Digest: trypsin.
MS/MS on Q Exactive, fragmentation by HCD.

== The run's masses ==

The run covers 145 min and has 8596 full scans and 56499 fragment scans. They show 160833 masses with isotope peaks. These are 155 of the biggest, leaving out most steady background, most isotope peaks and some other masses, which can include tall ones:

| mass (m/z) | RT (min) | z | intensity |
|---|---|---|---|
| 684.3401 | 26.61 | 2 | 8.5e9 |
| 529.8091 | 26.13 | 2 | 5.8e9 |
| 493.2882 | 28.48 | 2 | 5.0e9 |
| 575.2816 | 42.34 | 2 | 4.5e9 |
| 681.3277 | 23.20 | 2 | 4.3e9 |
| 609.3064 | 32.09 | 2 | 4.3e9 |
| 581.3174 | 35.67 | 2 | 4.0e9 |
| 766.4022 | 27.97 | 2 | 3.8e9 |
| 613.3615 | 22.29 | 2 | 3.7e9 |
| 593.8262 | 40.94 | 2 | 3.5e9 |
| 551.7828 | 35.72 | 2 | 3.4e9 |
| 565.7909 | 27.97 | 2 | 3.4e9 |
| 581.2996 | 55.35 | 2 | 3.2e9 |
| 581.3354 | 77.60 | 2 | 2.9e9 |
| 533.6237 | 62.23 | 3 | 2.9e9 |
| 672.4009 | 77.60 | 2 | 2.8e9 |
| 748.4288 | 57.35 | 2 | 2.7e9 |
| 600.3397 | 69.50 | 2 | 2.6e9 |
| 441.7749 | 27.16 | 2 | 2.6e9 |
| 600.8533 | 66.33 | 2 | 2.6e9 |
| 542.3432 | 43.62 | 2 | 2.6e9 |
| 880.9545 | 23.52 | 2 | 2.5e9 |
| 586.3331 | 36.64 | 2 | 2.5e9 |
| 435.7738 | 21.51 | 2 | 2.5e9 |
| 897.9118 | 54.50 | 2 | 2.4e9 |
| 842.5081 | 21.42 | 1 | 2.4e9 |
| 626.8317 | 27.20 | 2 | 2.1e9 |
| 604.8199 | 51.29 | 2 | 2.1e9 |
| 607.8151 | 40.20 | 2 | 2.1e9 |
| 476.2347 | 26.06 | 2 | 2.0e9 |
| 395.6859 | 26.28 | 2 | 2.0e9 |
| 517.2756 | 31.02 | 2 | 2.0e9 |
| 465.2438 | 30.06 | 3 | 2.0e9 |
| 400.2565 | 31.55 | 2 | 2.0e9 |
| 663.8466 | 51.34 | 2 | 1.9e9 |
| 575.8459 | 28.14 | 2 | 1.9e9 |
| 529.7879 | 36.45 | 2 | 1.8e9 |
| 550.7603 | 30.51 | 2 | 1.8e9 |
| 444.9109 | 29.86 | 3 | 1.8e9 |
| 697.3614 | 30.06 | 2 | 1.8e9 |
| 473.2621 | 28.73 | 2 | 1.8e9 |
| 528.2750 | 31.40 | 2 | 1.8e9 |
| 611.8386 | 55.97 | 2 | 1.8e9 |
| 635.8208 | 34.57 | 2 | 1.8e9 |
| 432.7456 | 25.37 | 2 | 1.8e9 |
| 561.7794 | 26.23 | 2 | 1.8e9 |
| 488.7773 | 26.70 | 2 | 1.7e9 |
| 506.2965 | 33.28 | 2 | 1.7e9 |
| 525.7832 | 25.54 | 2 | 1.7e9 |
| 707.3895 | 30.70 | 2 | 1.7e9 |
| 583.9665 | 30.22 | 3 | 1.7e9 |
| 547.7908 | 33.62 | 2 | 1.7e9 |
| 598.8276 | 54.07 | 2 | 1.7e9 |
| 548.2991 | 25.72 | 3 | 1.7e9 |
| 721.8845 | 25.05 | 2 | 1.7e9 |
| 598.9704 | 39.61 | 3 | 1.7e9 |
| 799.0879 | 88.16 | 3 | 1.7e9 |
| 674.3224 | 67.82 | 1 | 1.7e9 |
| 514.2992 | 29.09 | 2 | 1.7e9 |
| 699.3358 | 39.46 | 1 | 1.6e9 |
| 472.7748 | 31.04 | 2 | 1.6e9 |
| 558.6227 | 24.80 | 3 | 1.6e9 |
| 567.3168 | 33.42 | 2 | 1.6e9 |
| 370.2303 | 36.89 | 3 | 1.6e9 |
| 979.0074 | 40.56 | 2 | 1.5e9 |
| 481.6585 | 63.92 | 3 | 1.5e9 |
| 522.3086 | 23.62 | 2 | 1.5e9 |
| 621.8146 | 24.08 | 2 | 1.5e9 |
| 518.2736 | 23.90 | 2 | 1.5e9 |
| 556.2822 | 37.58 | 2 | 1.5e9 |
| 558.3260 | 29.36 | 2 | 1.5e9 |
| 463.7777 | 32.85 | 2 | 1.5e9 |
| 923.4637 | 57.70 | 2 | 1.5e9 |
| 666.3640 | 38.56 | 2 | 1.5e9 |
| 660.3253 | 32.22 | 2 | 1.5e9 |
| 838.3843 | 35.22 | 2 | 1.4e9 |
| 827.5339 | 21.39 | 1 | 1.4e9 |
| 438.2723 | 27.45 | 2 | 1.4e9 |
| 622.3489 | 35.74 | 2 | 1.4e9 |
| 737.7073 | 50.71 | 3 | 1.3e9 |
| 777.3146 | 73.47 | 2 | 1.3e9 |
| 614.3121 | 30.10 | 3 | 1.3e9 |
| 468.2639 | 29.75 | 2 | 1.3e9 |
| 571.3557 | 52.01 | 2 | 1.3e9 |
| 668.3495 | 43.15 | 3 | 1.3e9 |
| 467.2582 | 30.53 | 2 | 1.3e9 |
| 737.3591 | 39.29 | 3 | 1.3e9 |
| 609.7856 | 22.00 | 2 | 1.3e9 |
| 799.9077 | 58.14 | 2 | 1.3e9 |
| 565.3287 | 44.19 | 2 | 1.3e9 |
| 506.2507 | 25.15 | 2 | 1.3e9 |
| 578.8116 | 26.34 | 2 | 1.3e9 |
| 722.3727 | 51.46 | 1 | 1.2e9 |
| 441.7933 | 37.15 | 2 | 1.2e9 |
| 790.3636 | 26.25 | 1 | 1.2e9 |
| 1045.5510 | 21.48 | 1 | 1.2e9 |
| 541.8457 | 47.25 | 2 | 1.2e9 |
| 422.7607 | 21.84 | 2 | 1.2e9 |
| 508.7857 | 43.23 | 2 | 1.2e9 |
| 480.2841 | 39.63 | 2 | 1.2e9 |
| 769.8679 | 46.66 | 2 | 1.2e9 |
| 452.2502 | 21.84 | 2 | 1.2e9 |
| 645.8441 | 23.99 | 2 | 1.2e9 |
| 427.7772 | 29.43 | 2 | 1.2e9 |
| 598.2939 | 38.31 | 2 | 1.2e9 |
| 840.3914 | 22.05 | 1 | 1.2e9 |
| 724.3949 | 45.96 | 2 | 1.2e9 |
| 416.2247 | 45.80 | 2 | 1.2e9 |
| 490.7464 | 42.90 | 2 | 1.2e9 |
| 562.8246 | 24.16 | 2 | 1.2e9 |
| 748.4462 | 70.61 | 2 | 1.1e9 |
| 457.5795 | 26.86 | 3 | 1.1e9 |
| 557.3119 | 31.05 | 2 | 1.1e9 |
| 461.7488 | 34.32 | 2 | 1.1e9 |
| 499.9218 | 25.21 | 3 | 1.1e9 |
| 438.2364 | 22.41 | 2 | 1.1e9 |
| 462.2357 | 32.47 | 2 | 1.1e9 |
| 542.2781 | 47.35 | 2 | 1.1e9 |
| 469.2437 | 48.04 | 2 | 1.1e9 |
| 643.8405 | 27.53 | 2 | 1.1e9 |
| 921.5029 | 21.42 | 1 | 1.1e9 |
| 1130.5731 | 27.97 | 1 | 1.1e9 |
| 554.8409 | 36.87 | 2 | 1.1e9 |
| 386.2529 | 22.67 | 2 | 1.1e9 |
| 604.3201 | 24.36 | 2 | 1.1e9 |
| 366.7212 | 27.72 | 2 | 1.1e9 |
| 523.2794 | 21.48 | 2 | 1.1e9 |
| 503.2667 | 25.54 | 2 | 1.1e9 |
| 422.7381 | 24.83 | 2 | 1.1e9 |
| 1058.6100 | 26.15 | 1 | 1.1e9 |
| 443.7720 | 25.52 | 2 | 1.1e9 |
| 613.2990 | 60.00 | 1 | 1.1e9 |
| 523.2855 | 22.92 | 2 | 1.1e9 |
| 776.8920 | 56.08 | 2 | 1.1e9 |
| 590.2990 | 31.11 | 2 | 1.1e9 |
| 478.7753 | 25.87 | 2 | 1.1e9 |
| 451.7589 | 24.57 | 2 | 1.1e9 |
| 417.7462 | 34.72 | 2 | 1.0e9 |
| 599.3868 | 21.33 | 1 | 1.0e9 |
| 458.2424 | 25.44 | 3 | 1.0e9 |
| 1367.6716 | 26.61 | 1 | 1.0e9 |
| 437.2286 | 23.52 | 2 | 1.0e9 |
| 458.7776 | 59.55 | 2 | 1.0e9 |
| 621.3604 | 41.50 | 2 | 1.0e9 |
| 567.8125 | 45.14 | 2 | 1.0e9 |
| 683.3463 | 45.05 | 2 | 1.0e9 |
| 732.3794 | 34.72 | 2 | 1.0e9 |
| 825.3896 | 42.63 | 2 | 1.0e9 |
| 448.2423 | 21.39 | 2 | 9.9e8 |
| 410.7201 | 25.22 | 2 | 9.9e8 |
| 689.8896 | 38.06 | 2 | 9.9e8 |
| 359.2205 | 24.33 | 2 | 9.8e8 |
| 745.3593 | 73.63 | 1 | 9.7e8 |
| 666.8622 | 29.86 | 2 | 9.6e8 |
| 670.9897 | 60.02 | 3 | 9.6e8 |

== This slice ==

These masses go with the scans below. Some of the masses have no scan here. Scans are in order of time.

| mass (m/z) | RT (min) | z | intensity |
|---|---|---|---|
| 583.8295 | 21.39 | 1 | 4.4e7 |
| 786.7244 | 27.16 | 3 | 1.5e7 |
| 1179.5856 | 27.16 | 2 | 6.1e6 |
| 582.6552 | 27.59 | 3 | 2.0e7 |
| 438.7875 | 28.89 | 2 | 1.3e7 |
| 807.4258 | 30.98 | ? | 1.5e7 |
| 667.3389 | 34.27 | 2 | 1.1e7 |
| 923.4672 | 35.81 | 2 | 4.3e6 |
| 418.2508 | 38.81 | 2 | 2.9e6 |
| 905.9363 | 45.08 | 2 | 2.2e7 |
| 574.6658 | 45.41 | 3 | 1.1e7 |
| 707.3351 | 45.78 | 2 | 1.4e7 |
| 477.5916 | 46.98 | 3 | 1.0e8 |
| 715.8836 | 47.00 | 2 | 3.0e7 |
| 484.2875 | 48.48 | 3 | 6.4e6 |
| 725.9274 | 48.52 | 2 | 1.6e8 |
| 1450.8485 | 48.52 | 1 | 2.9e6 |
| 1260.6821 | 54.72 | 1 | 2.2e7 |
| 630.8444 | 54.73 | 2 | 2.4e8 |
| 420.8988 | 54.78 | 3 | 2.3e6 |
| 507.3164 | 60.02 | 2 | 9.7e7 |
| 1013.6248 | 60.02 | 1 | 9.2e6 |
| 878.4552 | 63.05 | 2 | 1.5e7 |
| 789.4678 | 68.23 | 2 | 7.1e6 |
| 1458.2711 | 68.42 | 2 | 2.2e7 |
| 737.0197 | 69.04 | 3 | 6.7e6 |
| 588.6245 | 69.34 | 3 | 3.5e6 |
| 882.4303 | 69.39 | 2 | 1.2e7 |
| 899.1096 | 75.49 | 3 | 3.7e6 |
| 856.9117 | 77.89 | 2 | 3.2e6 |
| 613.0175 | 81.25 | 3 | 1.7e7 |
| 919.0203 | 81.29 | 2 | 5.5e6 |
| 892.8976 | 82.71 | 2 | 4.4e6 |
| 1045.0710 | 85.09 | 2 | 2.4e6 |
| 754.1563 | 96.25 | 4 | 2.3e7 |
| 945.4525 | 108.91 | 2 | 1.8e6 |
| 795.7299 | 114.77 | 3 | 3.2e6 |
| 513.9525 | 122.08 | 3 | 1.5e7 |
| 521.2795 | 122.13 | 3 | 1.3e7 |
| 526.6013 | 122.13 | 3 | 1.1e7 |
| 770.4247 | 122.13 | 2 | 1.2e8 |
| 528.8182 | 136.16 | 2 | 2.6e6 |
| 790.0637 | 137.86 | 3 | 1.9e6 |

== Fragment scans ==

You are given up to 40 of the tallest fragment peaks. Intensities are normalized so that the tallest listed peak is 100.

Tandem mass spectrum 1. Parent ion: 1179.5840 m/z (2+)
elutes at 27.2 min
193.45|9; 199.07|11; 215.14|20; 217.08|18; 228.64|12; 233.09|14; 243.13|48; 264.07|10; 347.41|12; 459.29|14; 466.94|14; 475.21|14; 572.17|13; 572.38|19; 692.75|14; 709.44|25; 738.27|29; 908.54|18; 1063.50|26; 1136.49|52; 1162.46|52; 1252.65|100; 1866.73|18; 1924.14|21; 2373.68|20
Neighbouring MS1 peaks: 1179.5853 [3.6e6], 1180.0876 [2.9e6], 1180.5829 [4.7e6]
Labelled peaks: y4 (459.29), y5 (572.38), y6 (709.44), y8 (908.54), b2 (243.13), b4-H2O (475.21), a2 (215.14)
Rank 1: ELYSEEAVNGETQQAHLQAIK
Confidence: 0.90
Runners-up: none in contention

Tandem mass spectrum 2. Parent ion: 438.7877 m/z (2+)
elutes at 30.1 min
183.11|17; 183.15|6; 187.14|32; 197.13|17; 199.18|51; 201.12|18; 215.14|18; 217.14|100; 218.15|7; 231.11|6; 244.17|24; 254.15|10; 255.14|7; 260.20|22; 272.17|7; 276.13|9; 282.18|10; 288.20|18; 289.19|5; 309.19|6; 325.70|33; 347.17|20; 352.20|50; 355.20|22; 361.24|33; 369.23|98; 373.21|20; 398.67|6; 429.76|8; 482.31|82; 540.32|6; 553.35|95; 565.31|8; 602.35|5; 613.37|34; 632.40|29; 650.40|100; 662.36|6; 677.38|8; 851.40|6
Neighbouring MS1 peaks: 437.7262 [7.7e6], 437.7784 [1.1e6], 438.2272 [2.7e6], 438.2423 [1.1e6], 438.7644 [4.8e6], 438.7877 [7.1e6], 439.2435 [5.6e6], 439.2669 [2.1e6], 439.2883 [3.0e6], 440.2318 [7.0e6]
Labelled peaks: y2 (272.17), y3 (369.23), y4 (482.31), y5 (553.35), y6 (650.40), y6(2+) (325.70), y2-NH3 (255.14), y3-NH3 (352.20), a2 (199.18), internal LPA (282.18)
Rank 1: ILPALPPR
Confidence: 0.99
Runners-up: none in contention

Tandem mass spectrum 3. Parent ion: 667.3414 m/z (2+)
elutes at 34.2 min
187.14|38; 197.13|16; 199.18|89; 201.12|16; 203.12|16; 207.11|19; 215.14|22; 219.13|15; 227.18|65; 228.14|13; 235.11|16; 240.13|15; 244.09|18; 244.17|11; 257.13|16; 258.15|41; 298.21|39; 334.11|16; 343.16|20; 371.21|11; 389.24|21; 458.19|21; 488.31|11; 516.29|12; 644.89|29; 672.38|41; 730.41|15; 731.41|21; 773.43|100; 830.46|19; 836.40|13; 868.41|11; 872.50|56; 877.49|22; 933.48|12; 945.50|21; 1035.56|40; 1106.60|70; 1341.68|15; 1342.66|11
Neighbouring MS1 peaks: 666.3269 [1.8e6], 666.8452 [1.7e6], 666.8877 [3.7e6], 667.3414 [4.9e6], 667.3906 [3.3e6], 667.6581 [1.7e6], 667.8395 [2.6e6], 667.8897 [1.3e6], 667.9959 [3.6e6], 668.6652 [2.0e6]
Labelled peaks: y3 (389.24), y4 (488.31), y6 (731.41), y7 (830.46), y8 (945.50), b3 (258.15), b3-H2O (240.13)
Rank 1: LGSMDVNEVIEK
Confidence: 0.90
Runners-up: none in contention

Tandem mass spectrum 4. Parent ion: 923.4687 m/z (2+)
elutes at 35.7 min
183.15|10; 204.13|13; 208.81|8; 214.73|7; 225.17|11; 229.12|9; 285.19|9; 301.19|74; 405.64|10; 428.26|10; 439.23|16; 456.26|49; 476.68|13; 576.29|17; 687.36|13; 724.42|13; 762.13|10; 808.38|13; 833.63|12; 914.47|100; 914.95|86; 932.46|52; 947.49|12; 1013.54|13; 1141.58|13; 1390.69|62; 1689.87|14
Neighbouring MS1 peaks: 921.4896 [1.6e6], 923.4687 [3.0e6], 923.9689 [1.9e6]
Labelled peaks: y4 (576.29), y7 (932.46), y11 (1390.69), b4 (456.26), b8 (914.47), b9 (1013.54), b10 (1141.58), b4-NH3 (439.23), a4 (428.26), p-NH3(2+) (914.95)
Rank 1: RLGEPVFDVQEC[Carbamidomethyl]QIR
Confidence: 0.90
Runners-up: none in contention

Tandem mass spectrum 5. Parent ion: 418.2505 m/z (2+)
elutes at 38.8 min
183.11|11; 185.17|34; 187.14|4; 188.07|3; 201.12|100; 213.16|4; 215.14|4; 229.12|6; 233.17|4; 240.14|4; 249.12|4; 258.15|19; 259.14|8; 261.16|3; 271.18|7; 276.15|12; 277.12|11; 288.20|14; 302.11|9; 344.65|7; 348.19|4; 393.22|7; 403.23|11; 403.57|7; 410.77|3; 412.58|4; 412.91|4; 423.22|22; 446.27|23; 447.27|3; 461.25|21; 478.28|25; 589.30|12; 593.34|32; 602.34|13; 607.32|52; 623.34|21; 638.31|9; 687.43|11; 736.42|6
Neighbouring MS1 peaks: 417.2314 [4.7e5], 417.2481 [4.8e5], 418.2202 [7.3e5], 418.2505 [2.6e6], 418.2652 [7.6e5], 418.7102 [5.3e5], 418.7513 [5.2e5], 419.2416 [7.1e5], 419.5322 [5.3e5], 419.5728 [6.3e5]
Labelled peaks: y3 (276.15), y4 (423.22), y6 (623.34), y7 (736.42), b2 (213.16), y2-H2O (201.12), y3-H2O (258.15), a2 (185.17), internal SIF (348.19)
Rank 1: VLSIFGSL
Confidence: 0.95
Runners-up: none in contention

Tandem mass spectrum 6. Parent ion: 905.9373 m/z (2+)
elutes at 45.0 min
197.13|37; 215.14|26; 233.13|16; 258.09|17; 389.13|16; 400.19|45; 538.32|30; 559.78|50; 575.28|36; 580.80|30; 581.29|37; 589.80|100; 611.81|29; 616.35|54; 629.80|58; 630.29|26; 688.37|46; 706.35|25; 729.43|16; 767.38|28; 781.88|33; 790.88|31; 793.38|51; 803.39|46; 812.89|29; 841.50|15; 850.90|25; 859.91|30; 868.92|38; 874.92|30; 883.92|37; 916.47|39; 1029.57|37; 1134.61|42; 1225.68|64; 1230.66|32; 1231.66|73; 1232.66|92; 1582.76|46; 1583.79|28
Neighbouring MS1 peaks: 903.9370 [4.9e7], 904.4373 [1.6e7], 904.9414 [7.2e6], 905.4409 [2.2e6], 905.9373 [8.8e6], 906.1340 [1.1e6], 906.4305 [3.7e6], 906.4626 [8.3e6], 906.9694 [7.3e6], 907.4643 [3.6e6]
Labelled peaks: y6 (706.35), y7 (793.38), y11(2+) (589.80), y5-NH3 (575.28), y11-H2O(2+) (580.80), y11-NH3(2+) (581.29), a2 (215.14)
Rank 1: ELFADGNATVSNEMKGK
Confidence: 0.55
Runners-up: none in contention

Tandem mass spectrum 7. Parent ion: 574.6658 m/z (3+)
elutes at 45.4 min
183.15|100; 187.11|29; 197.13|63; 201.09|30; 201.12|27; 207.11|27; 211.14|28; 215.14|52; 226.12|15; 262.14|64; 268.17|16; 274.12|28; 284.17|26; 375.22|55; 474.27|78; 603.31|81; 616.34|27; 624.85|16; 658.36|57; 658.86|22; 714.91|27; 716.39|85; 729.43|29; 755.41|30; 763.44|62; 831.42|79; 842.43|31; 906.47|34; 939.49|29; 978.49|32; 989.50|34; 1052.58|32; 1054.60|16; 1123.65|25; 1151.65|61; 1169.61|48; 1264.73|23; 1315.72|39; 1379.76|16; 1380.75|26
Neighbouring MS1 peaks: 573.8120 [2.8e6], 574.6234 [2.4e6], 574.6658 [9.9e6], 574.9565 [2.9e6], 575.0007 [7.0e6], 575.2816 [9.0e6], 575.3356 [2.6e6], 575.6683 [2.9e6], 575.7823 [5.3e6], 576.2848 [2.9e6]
Labelled peaks: y2 (262.14), y3 (375.22), y12 (1315.72), y12(2+) (658.36), y13(2+) (714.91), y14(2+) (763.44), b2 (197.13), b12(2+) (624.85), b12-NH3(2+) (616.34), internal PIG (268.17)
Rank 1: VPPIGITDRGELVLDK
Confidence: 0.90
Runners-up: none in contention

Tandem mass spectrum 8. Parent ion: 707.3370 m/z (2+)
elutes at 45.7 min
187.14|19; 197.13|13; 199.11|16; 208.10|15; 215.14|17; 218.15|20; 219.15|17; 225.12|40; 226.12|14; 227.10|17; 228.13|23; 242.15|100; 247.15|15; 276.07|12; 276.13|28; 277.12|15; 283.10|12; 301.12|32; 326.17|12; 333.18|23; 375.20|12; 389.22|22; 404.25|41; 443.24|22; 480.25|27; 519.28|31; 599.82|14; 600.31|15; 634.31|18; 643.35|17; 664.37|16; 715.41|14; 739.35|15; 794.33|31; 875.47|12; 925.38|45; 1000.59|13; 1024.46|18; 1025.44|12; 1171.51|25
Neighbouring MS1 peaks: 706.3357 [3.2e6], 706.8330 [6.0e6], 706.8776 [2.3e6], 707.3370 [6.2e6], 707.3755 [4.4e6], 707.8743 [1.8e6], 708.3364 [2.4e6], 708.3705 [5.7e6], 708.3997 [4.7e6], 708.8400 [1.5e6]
Labelled peaks: y4 (404.25), y5 (519.28), y6 (634.31), y7 (794.33), y8 (925.38), y9 (1024.46), y10 (1171.51), b2 (242.15), b3 (389.22), b2-NH3 (225.12), internal FV-CO (219.15), internal FV (247.15), internal C[Carbamidomethyl]D (276.07), internal QF (276.13), internal QFV (375.20)
Rank 1: IQFVMC[Carbamidomethyl]DDGSLK as its M+1 isotope
Confidence: 0.95
Runners-up: none in contention

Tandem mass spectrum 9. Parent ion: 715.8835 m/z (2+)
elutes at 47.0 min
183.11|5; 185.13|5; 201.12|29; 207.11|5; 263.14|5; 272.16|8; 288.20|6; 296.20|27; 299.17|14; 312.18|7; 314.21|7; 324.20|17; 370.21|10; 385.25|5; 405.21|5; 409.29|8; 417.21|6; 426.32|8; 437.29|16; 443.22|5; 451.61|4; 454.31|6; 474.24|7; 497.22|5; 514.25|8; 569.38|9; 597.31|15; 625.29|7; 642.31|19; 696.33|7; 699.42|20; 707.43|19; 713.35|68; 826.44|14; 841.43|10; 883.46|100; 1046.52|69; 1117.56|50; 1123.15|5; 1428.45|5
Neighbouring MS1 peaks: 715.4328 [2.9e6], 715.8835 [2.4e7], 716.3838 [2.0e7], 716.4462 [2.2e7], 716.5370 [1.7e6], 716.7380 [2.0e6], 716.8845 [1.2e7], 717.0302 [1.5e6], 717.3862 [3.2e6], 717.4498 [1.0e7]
Labelled peaks: y2 (312.18), y3 (443.22), y4 (514.25), y5 (642.31), y6 (713.35), y7 (826.44), y8 (883.46), y9 (1046.52), y10 (1117.56), b2 (201.12), b3 (314.21), b4 (385.25), y4-NH3 (497.22), y5-NH3 (625.29), y6-NH3 (696.33), y7-NH3(2+) (405.21), b2-H2O (183.11), b3-H2O (296.20), internal IA (185.13), internal SIA (272.16), internal GIAQ (370.21)
Rank 1: LSIAYGIAQAMHR
Confidence: 0.99
Runners-up: none in contention

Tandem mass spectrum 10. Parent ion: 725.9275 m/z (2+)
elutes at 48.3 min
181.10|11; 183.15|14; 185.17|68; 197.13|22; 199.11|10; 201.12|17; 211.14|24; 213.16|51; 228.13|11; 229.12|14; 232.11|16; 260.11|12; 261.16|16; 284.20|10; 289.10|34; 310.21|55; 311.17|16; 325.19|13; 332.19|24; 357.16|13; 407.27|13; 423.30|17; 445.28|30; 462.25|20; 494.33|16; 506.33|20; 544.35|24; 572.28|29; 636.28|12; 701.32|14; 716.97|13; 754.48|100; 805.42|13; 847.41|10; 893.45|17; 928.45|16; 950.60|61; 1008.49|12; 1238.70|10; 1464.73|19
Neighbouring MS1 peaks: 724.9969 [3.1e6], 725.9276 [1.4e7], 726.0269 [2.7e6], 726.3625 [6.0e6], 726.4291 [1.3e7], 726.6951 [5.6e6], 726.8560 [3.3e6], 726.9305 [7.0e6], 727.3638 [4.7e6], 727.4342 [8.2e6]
Labelled peaks: y3 (261.16), y4 (332.19), y5 (445.28), y6 (544.35), y8 (754.48), y10 (950.60), y13 (1238.70), b2 (213.16), b3 (284.20), a2 (185.17), internal PI-CO (183.15), internal PV (197.13), internal PI (211.14), internal VAG (228.13), internal AGC[Carbamidomethyl] (289.10), internal VPI (310.21), internal C[Carbamidomethyl]PV (357.16), internal PVPI (407.27), internal PIVI (423.30), internal PVPIV (506.33)
Rank 1: IVAGC[Carbamidomethyl]PVPIVIAGGK
Confidence: 0.99
Runners-up: none in contention

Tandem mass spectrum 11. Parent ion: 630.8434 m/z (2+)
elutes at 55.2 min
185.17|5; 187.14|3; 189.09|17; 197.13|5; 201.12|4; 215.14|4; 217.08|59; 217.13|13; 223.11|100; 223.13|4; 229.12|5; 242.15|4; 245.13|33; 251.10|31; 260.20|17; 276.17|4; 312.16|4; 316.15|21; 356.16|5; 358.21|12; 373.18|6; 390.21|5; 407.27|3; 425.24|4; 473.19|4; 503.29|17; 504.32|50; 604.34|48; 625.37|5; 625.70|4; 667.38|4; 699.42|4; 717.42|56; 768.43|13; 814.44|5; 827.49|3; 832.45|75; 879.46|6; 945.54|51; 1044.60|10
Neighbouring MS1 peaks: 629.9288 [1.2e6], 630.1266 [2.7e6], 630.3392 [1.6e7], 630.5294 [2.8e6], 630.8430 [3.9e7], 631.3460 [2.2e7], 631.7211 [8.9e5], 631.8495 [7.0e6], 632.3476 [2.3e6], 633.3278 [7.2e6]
Labelled peaks: y2 (276.17), y3 (390.21), y4 (503.29), y5 (604.34), y6 (717.42), y7 (832.45), y8 (945.54), y9 (1044.60), b2 (217.08), b3 (316.15), y3-NH3 (373.18), y6-H2O (699.42), y7-H2O (814.44), a2 (189.09), internal LT-CO (187.14), internal LT-H2O (197.13), internal LD-CO (201.12), internal LT (215.14), internal LD (229.12)
Rank 1: TDVLDLTINTR
Confidence: 0.99
Runners-up: none in contention

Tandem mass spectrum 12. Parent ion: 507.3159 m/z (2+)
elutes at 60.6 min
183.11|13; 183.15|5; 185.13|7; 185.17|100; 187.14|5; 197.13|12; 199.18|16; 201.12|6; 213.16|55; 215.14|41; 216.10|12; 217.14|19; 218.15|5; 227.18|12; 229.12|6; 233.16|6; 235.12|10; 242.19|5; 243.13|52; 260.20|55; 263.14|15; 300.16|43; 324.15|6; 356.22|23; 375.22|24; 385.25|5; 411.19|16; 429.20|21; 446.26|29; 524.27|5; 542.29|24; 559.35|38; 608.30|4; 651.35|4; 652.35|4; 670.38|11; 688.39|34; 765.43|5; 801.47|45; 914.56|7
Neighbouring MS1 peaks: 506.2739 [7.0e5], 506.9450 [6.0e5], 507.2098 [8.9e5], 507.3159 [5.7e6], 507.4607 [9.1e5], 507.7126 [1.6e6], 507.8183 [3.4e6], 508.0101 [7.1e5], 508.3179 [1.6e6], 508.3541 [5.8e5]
Labelled peaks: y2 (260.20), y3 (375.22), y4 (446.26), y5 (559.35), y6 (688.39), y7 (801.47), y8 (914.56), b2 (213.16), y2-H2O (242.19), y6-H2O (670.38), a2 (185.17), internal IA (185.13), internal LL-CO (199.18), internal DL-CO (201.12), internal LE-CO (215.14), internal LL (227.18), internal DL (229.12), internal LE (243.13), internal IAD (300.16), internal LLE (356.22), internal EIAD (429.20)
Rank 1: VLLEIADLK
Confidence: 0.99
Runners-up: none in contention

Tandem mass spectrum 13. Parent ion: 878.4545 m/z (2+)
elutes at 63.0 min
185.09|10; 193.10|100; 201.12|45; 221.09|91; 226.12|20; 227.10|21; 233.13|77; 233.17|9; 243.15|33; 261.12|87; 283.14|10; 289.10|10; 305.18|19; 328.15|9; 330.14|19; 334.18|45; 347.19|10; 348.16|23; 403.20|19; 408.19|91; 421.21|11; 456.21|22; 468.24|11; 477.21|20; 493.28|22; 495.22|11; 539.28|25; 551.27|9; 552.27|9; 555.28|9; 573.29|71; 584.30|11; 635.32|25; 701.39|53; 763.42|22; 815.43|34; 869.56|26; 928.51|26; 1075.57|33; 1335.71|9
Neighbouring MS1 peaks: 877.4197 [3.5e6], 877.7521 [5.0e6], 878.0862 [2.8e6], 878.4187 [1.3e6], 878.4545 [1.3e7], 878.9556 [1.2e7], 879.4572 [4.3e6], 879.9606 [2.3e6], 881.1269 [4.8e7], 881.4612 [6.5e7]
Labelled peaks: y4 (347.19), y6 (573.29), y7 (701.39), y8 (815.43), y9 (928.51), y10 (1075.57), y12 (1335.71), b2 (221.09), b3 (334.18), b4 (421.21), y6-H2O (555.28), b4-H2O (403.20), a2 (193.10), internal SP (185.09), internal LS (201.12), internal PE (227.10), internal PY-CO (233.13), internal NK (243.15), internal PY (261.12), internal PET (328.15), internal SPY-H2O (330.14), internal SPY (348.16), internal PYF (408.19), internal PETGA (456.21), internal SPYF (495.22), internal PYFIN (635.32), internal PYFINK (763.42)
Rank 1: GYLSPYFINKPETGAV
Confidence: 0.99
Runners-up: none in contention

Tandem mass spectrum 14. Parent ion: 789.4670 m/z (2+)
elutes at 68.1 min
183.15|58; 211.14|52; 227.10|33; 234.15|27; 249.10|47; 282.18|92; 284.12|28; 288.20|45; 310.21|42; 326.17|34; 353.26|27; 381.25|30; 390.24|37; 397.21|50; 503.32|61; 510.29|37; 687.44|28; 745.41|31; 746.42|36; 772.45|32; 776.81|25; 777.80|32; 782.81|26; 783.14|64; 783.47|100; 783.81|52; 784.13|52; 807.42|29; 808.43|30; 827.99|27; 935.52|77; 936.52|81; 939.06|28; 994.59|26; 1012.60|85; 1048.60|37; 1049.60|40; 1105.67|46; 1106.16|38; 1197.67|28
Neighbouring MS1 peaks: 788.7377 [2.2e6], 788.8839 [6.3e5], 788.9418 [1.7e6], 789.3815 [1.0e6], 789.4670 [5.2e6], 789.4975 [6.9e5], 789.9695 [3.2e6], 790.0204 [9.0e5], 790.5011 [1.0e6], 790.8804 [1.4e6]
Labelled peaks: y2 (234.15), y4 (390.24), y5 (503.32), y7 (687.44), y10 (1012.60), y12 (1197.67), b3 (282.18), b4 (381.25), y10-H2O (994.59), a4 (353.26), internal PIV (310.21), internal PEV (326.17), internal APEV (397.21), internal PEVAI (510.29)
Rank 1: APIVNAPEVAILGVSK
Confidence: 0.90
Runners-up: none in contention

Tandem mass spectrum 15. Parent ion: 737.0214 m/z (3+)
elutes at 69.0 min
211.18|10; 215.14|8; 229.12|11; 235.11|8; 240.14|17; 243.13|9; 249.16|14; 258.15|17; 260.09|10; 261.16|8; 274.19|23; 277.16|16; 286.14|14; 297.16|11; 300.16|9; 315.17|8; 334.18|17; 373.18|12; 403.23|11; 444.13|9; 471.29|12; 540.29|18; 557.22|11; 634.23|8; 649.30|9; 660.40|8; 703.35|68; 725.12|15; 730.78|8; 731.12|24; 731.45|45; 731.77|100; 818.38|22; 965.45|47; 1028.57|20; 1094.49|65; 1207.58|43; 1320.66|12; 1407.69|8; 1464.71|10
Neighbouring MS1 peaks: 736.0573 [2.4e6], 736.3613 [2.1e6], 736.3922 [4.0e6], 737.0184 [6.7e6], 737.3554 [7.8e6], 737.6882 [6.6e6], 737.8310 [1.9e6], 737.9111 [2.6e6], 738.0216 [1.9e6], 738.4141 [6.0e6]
Labelled peaks: y2 (274.19), y3 (403.23), y4 (540.29), y5 (703.35), y6 (818.38), y7 (965.45), y8 (1094.49), y9 (1207.58), y10 (1320.66), y11 (1407.69), y12 (1464.71), b3 (258.15), b4 (315.17), b3-H2O (240.14), b4-H2O (297.16), internal LE-CO (215.14), internal ID (229.12), internal LE (243.13), internal SDG (260.09), internal GID (286.14)
Rank 1: GISGIDSDGSLLEFDYHEVR
Confidence: 0.99
Runners-up: none in contention

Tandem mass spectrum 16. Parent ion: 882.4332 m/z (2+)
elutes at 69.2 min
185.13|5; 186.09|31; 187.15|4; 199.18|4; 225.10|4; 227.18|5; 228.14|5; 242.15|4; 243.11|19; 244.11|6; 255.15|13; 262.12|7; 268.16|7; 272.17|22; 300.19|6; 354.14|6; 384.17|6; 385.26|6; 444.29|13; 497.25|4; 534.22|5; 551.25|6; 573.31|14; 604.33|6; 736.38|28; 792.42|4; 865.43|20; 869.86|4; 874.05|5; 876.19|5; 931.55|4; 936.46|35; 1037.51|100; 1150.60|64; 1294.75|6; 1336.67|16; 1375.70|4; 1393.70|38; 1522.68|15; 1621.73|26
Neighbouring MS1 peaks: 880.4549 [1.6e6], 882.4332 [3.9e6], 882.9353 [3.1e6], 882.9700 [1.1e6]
Labelled peaks: y2 (272.17), y3 (385.26), y5 (573.31), y6 (736.38), y7 (865.43), y8 (936.46), y9 (1037.51), y10 (1150.60), y11 (1336.67), y12 (1393.70), b2 (186.09), b3 (243.11), y2-NH3 (255.15), b3-H2O (225.10), b4-NH3 (354.14), internal GW (244.11)
Rank 1: GQGQGWITAEYGMLPR
Confidence: 0.99
Runners-up: none in contention

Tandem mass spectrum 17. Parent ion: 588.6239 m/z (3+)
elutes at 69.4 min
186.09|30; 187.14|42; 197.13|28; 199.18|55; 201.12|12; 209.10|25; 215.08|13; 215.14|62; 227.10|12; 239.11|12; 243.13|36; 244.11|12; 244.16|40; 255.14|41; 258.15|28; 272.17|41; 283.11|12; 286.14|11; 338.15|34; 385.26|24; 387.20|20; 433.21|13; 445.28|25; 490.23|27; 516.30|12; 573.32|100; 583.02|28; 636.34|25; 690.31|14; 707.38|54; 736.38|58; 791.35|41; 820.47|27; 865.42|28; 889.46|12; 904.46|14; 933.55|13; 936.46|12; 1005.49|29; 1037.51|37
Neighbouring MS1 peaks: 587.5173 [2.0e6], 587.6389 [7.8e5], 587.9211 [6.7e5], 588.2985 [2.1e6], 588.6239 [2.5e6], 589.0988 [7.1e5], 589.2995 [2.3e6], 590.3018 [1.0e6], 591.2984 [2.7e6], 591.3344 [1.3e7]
Same neutral mass as scan 16, in a different charge state and at about the same time. Shared peaks include scan 16's b2, y2, y3, y5, y6, y7, y8 and y9.
Labelled peaks: y2 (272.17), y3 (385.26), y4 (516.30), y5 (573.32), y6 (736.38), y7 (865.42), y8 (936.46), y9 (1037.51), b2 (186.09), y2-NH3 (255.14)
Rank 1: GQGQGWITAEYGMLPR
Confidence: 0.99
Runners-up: none in contention

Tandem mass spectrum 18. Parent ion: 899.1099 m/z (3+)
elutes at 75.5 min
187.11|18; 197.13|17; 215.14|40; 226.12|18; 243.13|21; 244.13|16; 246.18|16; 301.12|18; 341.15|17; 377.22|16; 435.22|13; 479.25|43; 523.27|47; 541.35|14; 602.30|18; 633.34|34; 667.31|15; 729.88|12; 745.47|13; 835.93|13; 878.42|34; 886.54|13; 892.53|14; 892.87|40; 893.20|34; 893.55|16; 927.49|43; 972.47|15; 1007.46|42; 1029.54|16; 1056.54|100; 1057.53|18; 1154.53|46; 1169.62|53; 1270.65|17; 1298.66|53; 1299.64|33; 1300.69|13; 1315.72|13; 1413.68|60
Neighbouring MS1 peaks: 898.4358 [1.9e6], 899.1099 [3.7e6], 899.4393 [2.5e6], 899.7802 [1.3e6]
Labelled peaks: y2 (246.18), y3 (377.22), y6 (633.34), y8 (878.42), y9 (1007.46), y10 (1154.53), b9 (927.49), b10 (1056.54), b11 (1169.62), b12 (1298.66), b13 (1413.68), b4-H2O (341.15), b15-H2O(2+) (835.93), a3 (244.13), internal VS (187.11), internal EI-CO (215.14), internal EI (243.13)
Rank 1: DGVSVAREIELEDKFENMGAQMVK
Confidence: 0.90
Runners-up: none in contention

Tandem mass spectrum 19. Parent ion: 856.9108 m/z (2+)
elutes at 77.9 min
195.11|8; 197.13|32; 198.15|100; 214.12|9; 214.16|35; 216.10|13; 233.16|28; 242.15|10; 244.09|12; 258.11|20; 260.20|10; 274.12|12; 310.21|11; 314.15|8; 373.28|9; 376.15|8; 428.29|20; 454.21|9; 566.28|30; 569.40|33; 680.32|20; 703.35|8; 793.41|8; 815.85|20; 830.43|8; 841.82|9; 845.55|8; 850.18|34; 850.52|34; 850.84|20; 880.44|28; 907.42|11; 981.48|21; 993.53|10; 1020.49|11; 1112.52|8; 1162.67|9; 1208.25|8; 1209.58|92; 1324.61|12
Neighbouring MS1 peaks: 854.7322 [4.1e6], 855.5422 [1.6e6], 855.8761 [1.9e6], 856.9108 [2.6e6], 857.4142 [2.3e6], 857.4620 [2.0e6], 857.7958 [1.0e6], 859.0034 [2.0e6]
Labelled peaks: y4 (566.28), y5 (680.32), y6 (793.41), y7 (880.44), y8 (981.48), y9 (1112.52), y10 (1209.58), y11 (1324.61), a2 (233.16)
Rank 1: IFQDPMTSLNPYMR
Confidence: 0.99
Runners-up: none in contention

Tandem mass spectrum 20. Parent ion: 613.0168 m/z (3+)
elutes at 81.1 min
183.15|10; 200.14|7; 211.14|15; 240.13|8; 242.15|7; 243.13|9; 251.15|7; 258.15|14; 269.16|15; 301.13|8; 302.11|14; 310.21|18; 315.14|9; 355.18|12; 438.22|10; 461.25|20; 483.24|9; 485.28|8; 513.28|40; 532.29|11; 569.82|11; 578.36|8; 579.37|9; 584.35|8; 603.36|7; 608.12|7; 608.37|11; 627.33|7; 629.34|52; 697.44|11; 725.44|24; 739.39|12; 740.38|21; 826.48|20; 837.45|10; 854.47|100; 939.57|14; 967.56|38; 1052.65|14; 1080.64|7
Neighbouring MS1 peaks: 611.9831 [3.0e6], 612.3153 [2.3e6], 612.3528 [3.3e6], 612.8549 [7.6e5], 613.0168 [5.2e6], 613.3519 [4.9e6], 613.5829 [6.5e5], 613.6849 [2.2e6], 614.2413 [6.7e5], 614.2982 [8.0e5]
Labelled peaks: y3 (461.25), y4 (532.29), y5 (629.34), b4 (513.28), b6 (725.44), b7 (854.47), b8 (967.56), b9 (1080.64), y2-NH3 (258.15), y6-NH3 (740.38), b7-NH3 (837.45), a4 (485.28), a6 (697.44), a7 (826.48), a9 (1052.65), internal LQ (242.15), internal IE (243.13), internal WQ (315.14), internal PAW (355.18), internal QPAW (483.24)
Rank 1: RLNEVIELLQPAWQK
Confidence: 0.99
Runners-up: none in contention

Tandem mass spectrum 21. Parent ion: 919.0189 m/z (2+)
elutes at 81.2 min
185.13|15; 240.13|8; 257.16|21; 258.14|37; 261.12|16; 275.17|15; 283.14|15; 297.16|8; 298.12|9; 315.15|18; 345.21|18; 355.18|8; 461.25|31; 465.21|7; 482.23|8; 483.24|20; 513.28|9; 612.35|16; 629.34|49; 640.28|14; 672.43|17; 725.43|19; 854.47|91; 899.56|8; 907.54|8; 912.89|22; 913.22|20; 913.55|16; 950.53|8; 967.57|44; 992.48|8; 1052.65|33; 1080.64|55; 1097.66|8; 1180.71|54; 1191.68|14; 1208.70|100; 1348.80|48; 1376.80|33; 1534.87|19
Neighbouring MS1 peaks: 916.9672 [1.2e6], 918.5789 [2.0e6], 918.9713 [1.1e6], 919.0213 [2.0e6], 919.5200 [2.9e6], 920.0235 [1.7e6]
Same neutral mass as scan 20, at another charge and at about the same time. Shared peaks include that scan's b4, b6, b7, b8, b9, y3 and y5.
Labelled peaks: y2 (275.17), y3 (461.25), y5 (629.34), b4 (513.28), b5 (612.35), b6 (725.43), b7 (854.47), b8 (967.57), b9 (1080.64), b10 (1208.70), b12 (1376.80), y2-H2O (257.16), y2-NH3 (258.14), b8-NH3 (950.53), b10-NH3 (1191.68), a9 (1052.65), a10 (1180.71), a12 (1348.80), internal QPA (297.16), internal WQ (315.15), internal PAW (355.18), internal QPAW (483.24)
Rank 1: RLNEVIELLQPAWQK
Confidence: 0.99
Runners-up: none in contention

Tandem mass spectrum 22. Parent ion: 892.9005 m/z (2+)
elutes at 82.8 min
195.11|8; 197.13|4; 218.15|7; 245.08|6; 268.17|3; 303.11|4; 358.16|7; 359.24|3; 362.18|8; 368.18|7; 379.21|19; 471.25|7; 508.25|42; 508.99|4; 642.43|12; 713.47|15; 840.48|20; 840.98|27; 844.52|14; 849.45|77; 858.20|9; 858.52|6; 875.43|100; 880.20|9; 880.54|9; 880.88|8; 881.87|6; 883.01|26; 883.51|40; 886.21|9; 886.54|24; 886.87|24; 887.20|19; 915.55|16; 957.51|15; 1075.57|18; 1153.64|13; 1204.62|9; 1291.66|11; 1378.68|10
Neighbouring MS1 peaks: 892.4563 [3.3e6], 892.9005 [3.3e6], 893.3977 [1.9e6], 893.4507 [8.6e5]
Labelled peaks: y3 (359.24), y6 (642.43), y7 (713.47), y8 (844.52), y9 (915.55), y10 (1075.57), y11 (1204.62), y12 (1291.66), y13 (1378.68)
Rank 1: MDC[Carbamidomethyl]SSEC[Carbamidomethyl]AMAGLLALR
Confidence: 0.90
Runners-up: none in contention

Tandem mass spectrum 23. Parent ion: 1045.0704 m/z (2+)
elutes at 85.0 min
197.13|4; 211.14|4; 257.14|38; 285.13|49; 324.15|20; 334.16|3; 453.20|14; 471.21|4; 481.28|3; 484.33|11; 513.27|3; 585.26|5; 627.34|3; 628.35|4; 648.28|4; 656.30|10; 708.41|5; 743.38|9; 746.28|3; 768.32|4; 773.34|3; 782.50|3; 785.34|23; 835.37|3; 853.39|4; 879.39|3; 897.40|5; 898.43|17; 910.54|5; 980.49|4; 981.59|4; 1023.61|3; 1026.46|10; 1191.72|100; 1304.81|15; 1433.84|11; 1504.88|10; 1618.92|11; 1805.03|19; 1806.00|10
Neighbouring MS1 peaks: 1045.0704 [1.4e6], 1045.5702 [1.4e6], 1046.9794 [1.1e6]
Labelled peaks: y4 (484.33), y8 (782.50), y9 (910.54), y10 (981.59), y12 (1191.72), y13 (1304.81), y14 (1433.84), y15 (1504.88), y16 (1618.92), y17 (1805.03), b2 (285.13), b3 (471.21), b4 (585.26), b5 (656.30), b6 (785.34), b7 (898.43), b3-H2O (453.20), b6-NH3 (768.32), a2 (257.14), internal VP (197.13), internal IP (211.14), internal FW (334.16)
Rank 1: HFWNAEIPLAQGAAVPLVR
Confidence: 0.99
Runners-up: none in contention

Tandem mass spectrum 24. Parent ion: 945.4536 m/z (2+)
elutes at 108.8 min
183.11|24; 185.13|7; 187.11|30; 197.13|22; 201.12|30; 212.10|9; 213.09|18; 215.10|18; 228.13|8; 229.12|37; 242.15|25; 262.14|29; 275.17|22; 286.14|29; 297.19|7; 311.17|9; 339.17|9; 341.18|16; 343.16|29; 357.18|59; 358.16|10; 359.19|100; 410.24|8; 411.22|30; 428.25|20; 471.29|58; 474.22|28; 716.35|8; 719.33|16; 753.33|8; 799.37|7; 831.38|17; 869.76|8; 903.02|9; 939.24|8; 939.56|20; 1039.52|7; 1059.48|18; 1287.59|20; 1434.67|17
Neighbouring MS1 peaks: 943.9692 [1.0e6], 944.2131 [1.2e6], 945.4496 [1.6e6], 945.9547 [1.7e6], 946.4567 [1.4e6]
Labelled peaks: y2 (262.14), y3 (359.19), y4 (474.22), y6 (716.35), y7 (831.38), y9 (1059.48), y11 (1287.59), y12 (1434.67), b3 (242.15), b4 (357.18), y3-H2O (341.18), b4-H2O (339.17), internal DV-CO (187.11), internal ID-CO (201.12), internal DP (213.09), internal DV (215.10), internal ID (229.12), internal GID (286.14), internal DIE (358.16)
Rank 1: AGIDVFDIEVDELDPDK
Confidence: 0.99
Runners-up: none in contention

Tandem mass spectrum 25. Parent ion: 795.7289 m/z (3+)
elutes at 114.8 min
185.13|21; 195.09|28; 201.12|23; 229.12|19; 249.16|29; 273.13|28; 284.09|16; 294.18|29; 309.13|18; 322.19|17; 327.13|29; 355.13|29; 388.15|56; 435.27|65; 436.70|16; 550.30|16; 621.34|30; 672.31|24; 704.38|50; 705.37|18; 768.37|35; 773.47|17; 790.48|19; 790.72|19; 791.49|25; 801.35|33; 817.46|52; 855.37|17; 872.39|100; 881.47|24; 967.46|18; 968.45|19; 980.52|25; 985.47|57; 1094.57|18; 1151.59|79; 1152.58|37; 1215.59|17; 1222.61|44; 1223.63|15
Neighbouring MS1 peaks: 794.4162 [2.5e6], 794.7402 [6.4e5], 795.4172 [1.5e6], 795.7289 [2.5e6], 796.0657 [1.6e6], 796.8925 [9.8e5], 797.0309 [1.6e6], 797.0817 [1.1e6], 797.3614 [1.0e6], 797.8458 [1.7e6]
Labelled peaks: y2 (322.19), y3 (435.27), y4 (550.30), y5 (621.34), y6 (768.37), y10 (1215.59), b2 (195.09), b3 (309.13), b6 (672.31), b7 (801.35), b8 (872.39), b8(2+) (436.70), b9 (985.47), y7-CH4SO (817.46), y8-CH4SO (980.52), b8-NH3 (855.37), b9-H2O (967.46), b9-NH3 (968.45), b11-H2O (1151.59), b11-NH3 (1152.58), internal AL (185.13), internal SL (201.12), internal DL (229.12)
Rank 1: GHNYSLEALLAGNYLM[Oxidation]ADLFR as its M+1 isotope
Confidence: 0.99
Runners-up: none in contention

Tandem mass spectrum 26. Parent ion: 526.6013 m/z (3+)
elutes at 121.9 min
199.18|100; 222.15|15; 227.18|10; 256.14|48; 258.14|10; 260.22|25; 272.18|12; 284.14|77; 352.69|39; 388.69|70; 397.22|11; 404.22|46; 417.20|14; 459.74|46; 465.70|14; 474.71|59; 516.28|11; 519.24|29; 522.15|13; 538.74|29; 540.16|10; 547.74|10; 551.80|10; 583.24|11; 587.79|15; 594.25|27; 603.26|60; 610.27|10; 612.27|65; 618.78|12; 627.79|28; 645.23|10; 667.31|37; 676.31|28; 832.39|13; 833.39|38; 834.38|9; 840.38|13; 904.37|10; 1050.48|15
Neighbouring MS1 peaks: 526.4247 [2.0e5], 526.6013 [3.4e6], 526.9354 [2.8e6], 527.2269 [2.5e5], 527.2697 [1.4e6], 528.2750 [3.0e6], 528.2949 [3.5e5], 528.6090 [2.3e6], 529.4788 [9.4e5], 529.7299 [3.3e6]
Labelled peaks: y4 (404.22), y5 (519.24), y11(2+) (627.79), y12(2+) (676.31), b2 (227.18), b7 (833.39), y2-H2O (258.14), y10-H2O (1050.48), y11-H2O(2+) (618.78), y12-H2O(2+) (667.31), a2 (199.18)
Rank 1: LLPWIDGLLDAGEK plus a calcium ion in place of two protons (+37.947 Da), site not determined
Confidence: 0.40
Runners-up: none in contention

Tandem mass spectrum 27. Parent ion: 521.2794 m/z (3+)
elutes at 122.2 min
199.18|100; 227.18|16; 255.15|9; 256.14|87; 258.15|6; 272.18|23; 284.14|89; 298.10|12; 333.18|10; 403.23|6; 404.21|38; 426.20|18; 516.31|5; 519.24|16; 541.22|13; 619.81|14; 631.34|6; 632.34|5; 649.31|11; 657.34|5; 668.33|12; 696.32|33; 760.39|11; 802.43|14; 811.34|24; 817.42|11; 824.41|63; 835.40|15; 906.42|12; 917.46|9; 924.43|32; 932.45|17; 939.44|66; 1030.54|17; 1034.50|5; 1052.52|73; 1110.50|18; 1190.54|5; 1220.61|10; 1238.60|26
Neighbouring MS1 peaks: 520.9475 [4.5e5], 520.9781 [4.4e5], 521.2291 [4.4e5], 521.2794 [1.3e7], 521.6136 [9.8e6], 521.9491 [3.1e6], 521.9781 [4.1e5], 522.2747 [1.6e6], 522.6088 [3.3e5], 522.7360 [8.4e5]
Labelled peaks: y3 (333.18), y4 (404.21), y5 (519.24), y6 (632.34), y8 (802.43), y9 (939.44), y10 (1052.52), y11 (1238.60), y11(2+) (619.81), y12(2+) (668.33), b2 (227.18), b6 (760.39), b7 (817.42), y2-H2O (258.15), y10-H2O (1034.50), y11-H2O (1220.61), a2 (199.18), internal PW-CO (256.14), internal PW (284.14)
Rank 1: LLPWIDGLLDAGEK with a sodium ion in place of a proton (+21.982 Da); the site is not settled
Confidence: 0.90
Runners-up: none in contention

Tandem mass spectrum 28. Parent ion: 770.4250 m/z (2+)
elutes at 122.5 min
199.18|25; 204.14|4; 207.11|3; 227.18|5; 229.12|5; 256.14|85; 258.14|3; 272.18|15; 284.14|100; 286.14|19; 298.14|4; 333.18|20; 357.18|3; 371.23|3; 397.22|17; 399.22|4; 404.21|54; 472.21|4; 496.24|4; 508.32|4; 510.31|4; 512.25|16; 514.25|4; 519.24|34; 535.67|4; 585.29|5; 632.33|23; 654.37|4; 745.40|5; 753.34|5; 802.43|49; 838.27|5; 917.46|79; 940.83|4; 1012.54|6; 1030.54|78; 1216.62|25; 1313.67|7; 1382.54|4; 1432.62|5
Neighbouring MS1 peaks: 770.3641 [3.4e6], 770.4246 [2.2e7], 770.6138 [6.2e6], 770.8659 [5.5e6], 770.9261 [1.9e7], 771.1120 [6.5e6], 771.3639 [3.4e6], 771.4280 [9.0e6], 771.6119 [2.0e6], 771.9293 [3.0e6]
Relative to scan 27, the neutral mass is about 21.98 Da lighter. The peaks in common include that scan's b2, y3, y4, y5, y6 and y8. Shifted by that mass: that scan's y9 to 917.46, y10 to 1030.54, y11 to 1216.62.
Labelled peaks: y3 (333.18), y4 (404.21), y5 (519.24), y6 (632.33), y8 (802.43), y9 (917.46), y10 (1030.54), y11 (1216.62), y12 (1313.67), b2 (227.18), b4 (510.31), y2-H2O (258.14), y10-H2O (1012.54), a2 (199.18), internal ID (229.12), internal PW-CO (256.14), internal PW (284.14), internal IDG (286.14), internal LDAG (357.18), internal LPW (397.22), internal PWID (512.25)
Rank 1: LLPWIDGLLDAGEK
Confidence: 0.99
Runners-up: none in contention

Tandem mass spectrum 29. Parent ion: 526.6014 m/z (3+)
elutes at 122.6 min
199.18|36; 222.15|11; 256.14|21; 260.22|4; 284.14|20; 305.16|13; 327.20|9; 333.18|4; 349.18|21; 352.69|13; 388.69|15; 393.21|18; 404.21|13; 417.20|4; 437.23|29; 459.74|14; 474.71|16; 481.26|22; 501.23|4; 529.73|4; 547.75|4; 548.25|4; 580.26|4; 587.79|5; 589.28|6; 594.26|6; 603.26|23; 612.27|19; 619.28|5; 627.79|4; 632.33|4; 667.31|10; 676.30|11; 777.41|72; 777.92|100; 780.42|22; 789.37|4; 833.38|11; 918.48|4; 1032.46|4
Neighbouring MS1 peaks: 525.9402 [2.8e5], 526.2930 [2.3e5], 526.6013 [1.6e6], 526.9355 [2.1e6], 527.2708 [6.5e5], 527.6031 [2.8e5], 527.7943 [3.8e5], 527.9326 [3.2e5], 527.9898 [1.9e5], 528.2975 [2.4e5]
Labelled peaks: y3 (333.18), y4 (404.21), y6 (632.33), y11(2+) (627.79), y12(2+) (676.30), b7 (833.38), y5-H2O (501.23), y8-NH3(2+) (393.21), y11-NH3(2+) (619.28), y12-H2O(2+) (667.31), a2 (199.18)
Rank 1: LLPWIDGLLDAGEK + a calcium ion in place of two protons (+37.947 Da) (site open)
Confidence: 0.40
Runners-up: none in contention

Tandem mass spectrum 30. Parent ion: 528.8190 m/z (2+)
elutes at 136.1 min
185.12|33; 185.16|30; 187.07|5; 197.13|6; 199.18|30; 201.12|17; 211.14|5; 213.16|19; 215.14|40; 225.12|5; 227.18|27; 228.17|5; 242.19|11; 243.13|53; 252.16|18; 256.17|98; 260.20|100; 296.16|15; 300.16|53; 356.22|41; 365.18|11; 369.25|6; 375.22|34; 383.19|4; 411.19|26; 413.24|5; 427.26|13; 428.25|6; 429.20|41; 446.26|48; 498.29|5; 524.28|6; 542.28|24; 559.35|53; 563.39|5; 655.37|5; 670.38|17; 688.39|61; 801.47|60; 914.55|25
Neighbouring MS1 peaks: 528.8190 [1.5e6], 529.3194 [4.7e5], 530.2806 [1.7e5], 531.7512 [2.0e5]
Against scan 12, the neutral mass is about 43.01 Da heavier. The peaks in common include scan 12's y2, y3, y4, y5, y6, y7 and y8. Moved by the same mass: that scan's b2 to 256.17.
Labelled peaks: y2 (260.20), y3 (375.22), y4 (446.26), y5 (559.35), y6 (688.39), y7 (801.47), y8 (914.55), b2 (256.17), b3 (369.25), b4 (498.29), y2-H2O (242.19), y4-H2O (428.25), y6-H2O (670.38), a2 (228.17), internal AD (187.07), internal LL-CO (199.18), internal LE-CO (215.14), internal LE-H2O (225.12), internal LL (227.18), internal LE (243.13), internal IAD (300.16), internal LLE (356.22), internal IADL (413.24), internal LEIA (427.26), internal EIAD (429.20)
Rank 1: [Carbamyl]-VLLEIADLK
Confidence: 0.90
Runners-up: none in contention

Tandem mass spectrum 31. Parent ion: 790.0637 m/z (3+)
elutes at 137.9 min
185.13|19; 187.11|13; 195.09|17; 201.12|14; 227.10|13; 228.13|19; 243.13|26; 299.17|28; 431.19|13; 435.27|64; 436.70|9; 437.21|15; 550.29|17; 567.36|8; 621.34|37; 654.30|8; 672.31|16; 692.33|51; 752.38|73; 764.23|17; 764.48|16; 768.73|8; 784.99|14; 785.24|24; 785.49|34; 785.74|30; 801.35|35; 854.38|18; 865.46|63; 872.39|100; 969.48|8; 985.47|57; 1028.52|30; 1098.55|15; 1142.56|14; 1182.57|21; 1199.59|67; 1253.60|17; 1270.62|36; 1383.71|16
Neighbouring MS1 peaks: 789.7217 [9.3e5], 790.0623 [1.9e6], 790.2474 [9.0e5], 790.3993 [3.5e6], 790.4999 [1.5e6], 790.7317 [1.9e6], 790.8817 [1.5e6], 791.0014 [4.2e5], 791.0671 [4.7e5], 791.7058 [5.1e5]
Labelled peaks: y3 (435.27), y4 (550.29), y5 (621.34), y6 (752.38), y7 (865.46), y8 (1028.52), y9 (1142.56), y10 (1199.59), y11 (1270.62), y12 (1383.71), b2 (195.09), b6 (672.31), b7 (801.35), b8 (872.39), b8(2+) (436.70), b9 (985.47), b10 (1098.55), y10-NH3 (1182.57), y11-NH3 (1253.60), b6-H2O (654.30), b8-H2O (854.38), internal AL (185.13), internal SL (201.12), internal LE (243.13)
Rank 1: GHNYSLEALLAGNYLMADLFR
Confidence: 0.99
Runners-up: none in contention

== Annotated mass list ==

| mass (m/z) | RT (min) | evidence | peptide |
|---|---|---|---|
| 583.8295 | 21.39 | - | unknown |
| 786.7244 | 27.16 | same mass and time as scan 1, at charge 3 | ELYSEEAVNGETQQAHLQAIK |
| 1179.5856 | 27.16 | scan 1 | ELYSEEAVNGETQQAHLQAIK |
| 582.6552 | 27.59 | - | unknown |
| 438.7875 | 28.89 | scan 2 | ILPALPPR |
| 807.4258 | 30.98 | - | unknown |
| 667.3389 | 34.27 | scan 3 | LGSMDVNEVIEK |
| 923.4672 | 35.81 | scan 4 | RLGEPVFDVQEC[Carbamidomethyl]QIR |
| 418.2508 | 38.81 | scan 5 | VLSIFGSL |
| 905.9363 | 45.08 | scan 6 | ELFADGNATVSNEMKGK (uncertain) |
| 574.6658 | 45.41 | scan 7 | VPPIGITDRGELVLDK |
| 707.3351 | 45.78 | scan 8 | IQFVMC[Carbamidomethyl]DDGSLK as its M+1 isotope |
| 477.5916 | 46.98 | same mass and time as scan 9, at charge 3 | LSIAYGIAQAMHR |
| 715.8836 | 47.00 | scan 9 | LSIAYGIAQAMHR |
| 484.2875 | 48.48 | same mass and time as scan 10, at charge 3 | IVAGC[Carbamidomethyl]PVPIVIAGGK |
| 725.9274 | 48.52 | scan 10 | IVAGC[Carbamidomethyl]PVPIVIAGGK |
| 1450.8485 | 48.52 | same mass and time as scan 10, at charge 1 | IVAGC[Carbamidomethyl]PVPIVIAGGK |
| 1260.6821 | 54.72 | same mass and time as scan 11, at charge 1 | TDVLDLTINTR |
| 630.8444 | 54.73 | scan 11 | TDVLDLTINTR |
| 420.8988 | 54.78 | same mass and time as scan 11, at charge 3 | TDVLDLTINTR |
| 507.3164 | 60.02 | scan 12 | VLLEIADLK |
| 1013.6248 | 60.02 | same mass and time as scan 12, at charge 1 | VLLEIADLK |
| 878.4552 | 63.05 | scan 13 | GYLSPYFINKPETGAV |
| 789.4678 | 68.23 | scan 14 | APIVNAPEVAILGVSK |
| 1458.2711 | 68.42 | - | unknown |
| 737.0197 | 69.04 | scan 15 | GISGIDSDGSLLEFDYHEVR |
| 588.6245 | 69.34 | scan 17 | GQGQGWITAEYGMLPR |
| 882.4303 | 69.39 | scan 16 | GQGQGWITAEYGMLPR |
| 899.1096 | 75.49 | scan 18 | DGVSVAREIELEDKFENMGAQMVK |
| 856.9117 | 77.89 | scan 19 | IFQDPMTSLNPYMR |
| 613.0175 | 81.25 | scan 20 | RLNEVIELLQPAWQK |
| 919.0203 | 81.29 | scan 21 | RLNEVIELLQPAWQK |
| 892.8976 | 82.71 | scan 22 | MDC[Carbamidomethyl]SSEC[Carbamidomethyl]AMAGLLALR |
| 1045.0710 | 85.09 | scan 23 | HFWNAEIPLAQGAAVPLVR |
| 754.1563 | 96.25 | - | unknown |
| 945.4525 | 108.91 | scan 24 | AGIDVFDIEVDELDPDK |
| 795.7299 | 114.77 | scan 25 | GHNYSLEALLAGNYLM[Oxidation]ADLFR as its M+1 isotope |
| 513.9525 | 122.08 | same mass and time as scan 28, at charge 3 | LLPWIDGLLDAGEK |
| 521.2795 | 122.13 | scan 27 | LLPWIDGLLDAGEK with a sodium ion in place of a proton (+21.982 Da) (unlocalised) |
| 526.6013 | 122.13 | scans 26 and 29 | LLPWIDGLLDAGEK with a calcium ion in place of two protons (+37.947 Da) (unlocalised) (only a guess) |
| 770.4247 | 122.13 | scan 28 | LLPWIDGLLDAGEK |
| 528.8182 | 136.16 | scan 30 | [Carbamyl]-VLLEIADLK |
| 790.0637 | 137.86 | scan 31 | GHNYSLEALLAGNYLMADLFR |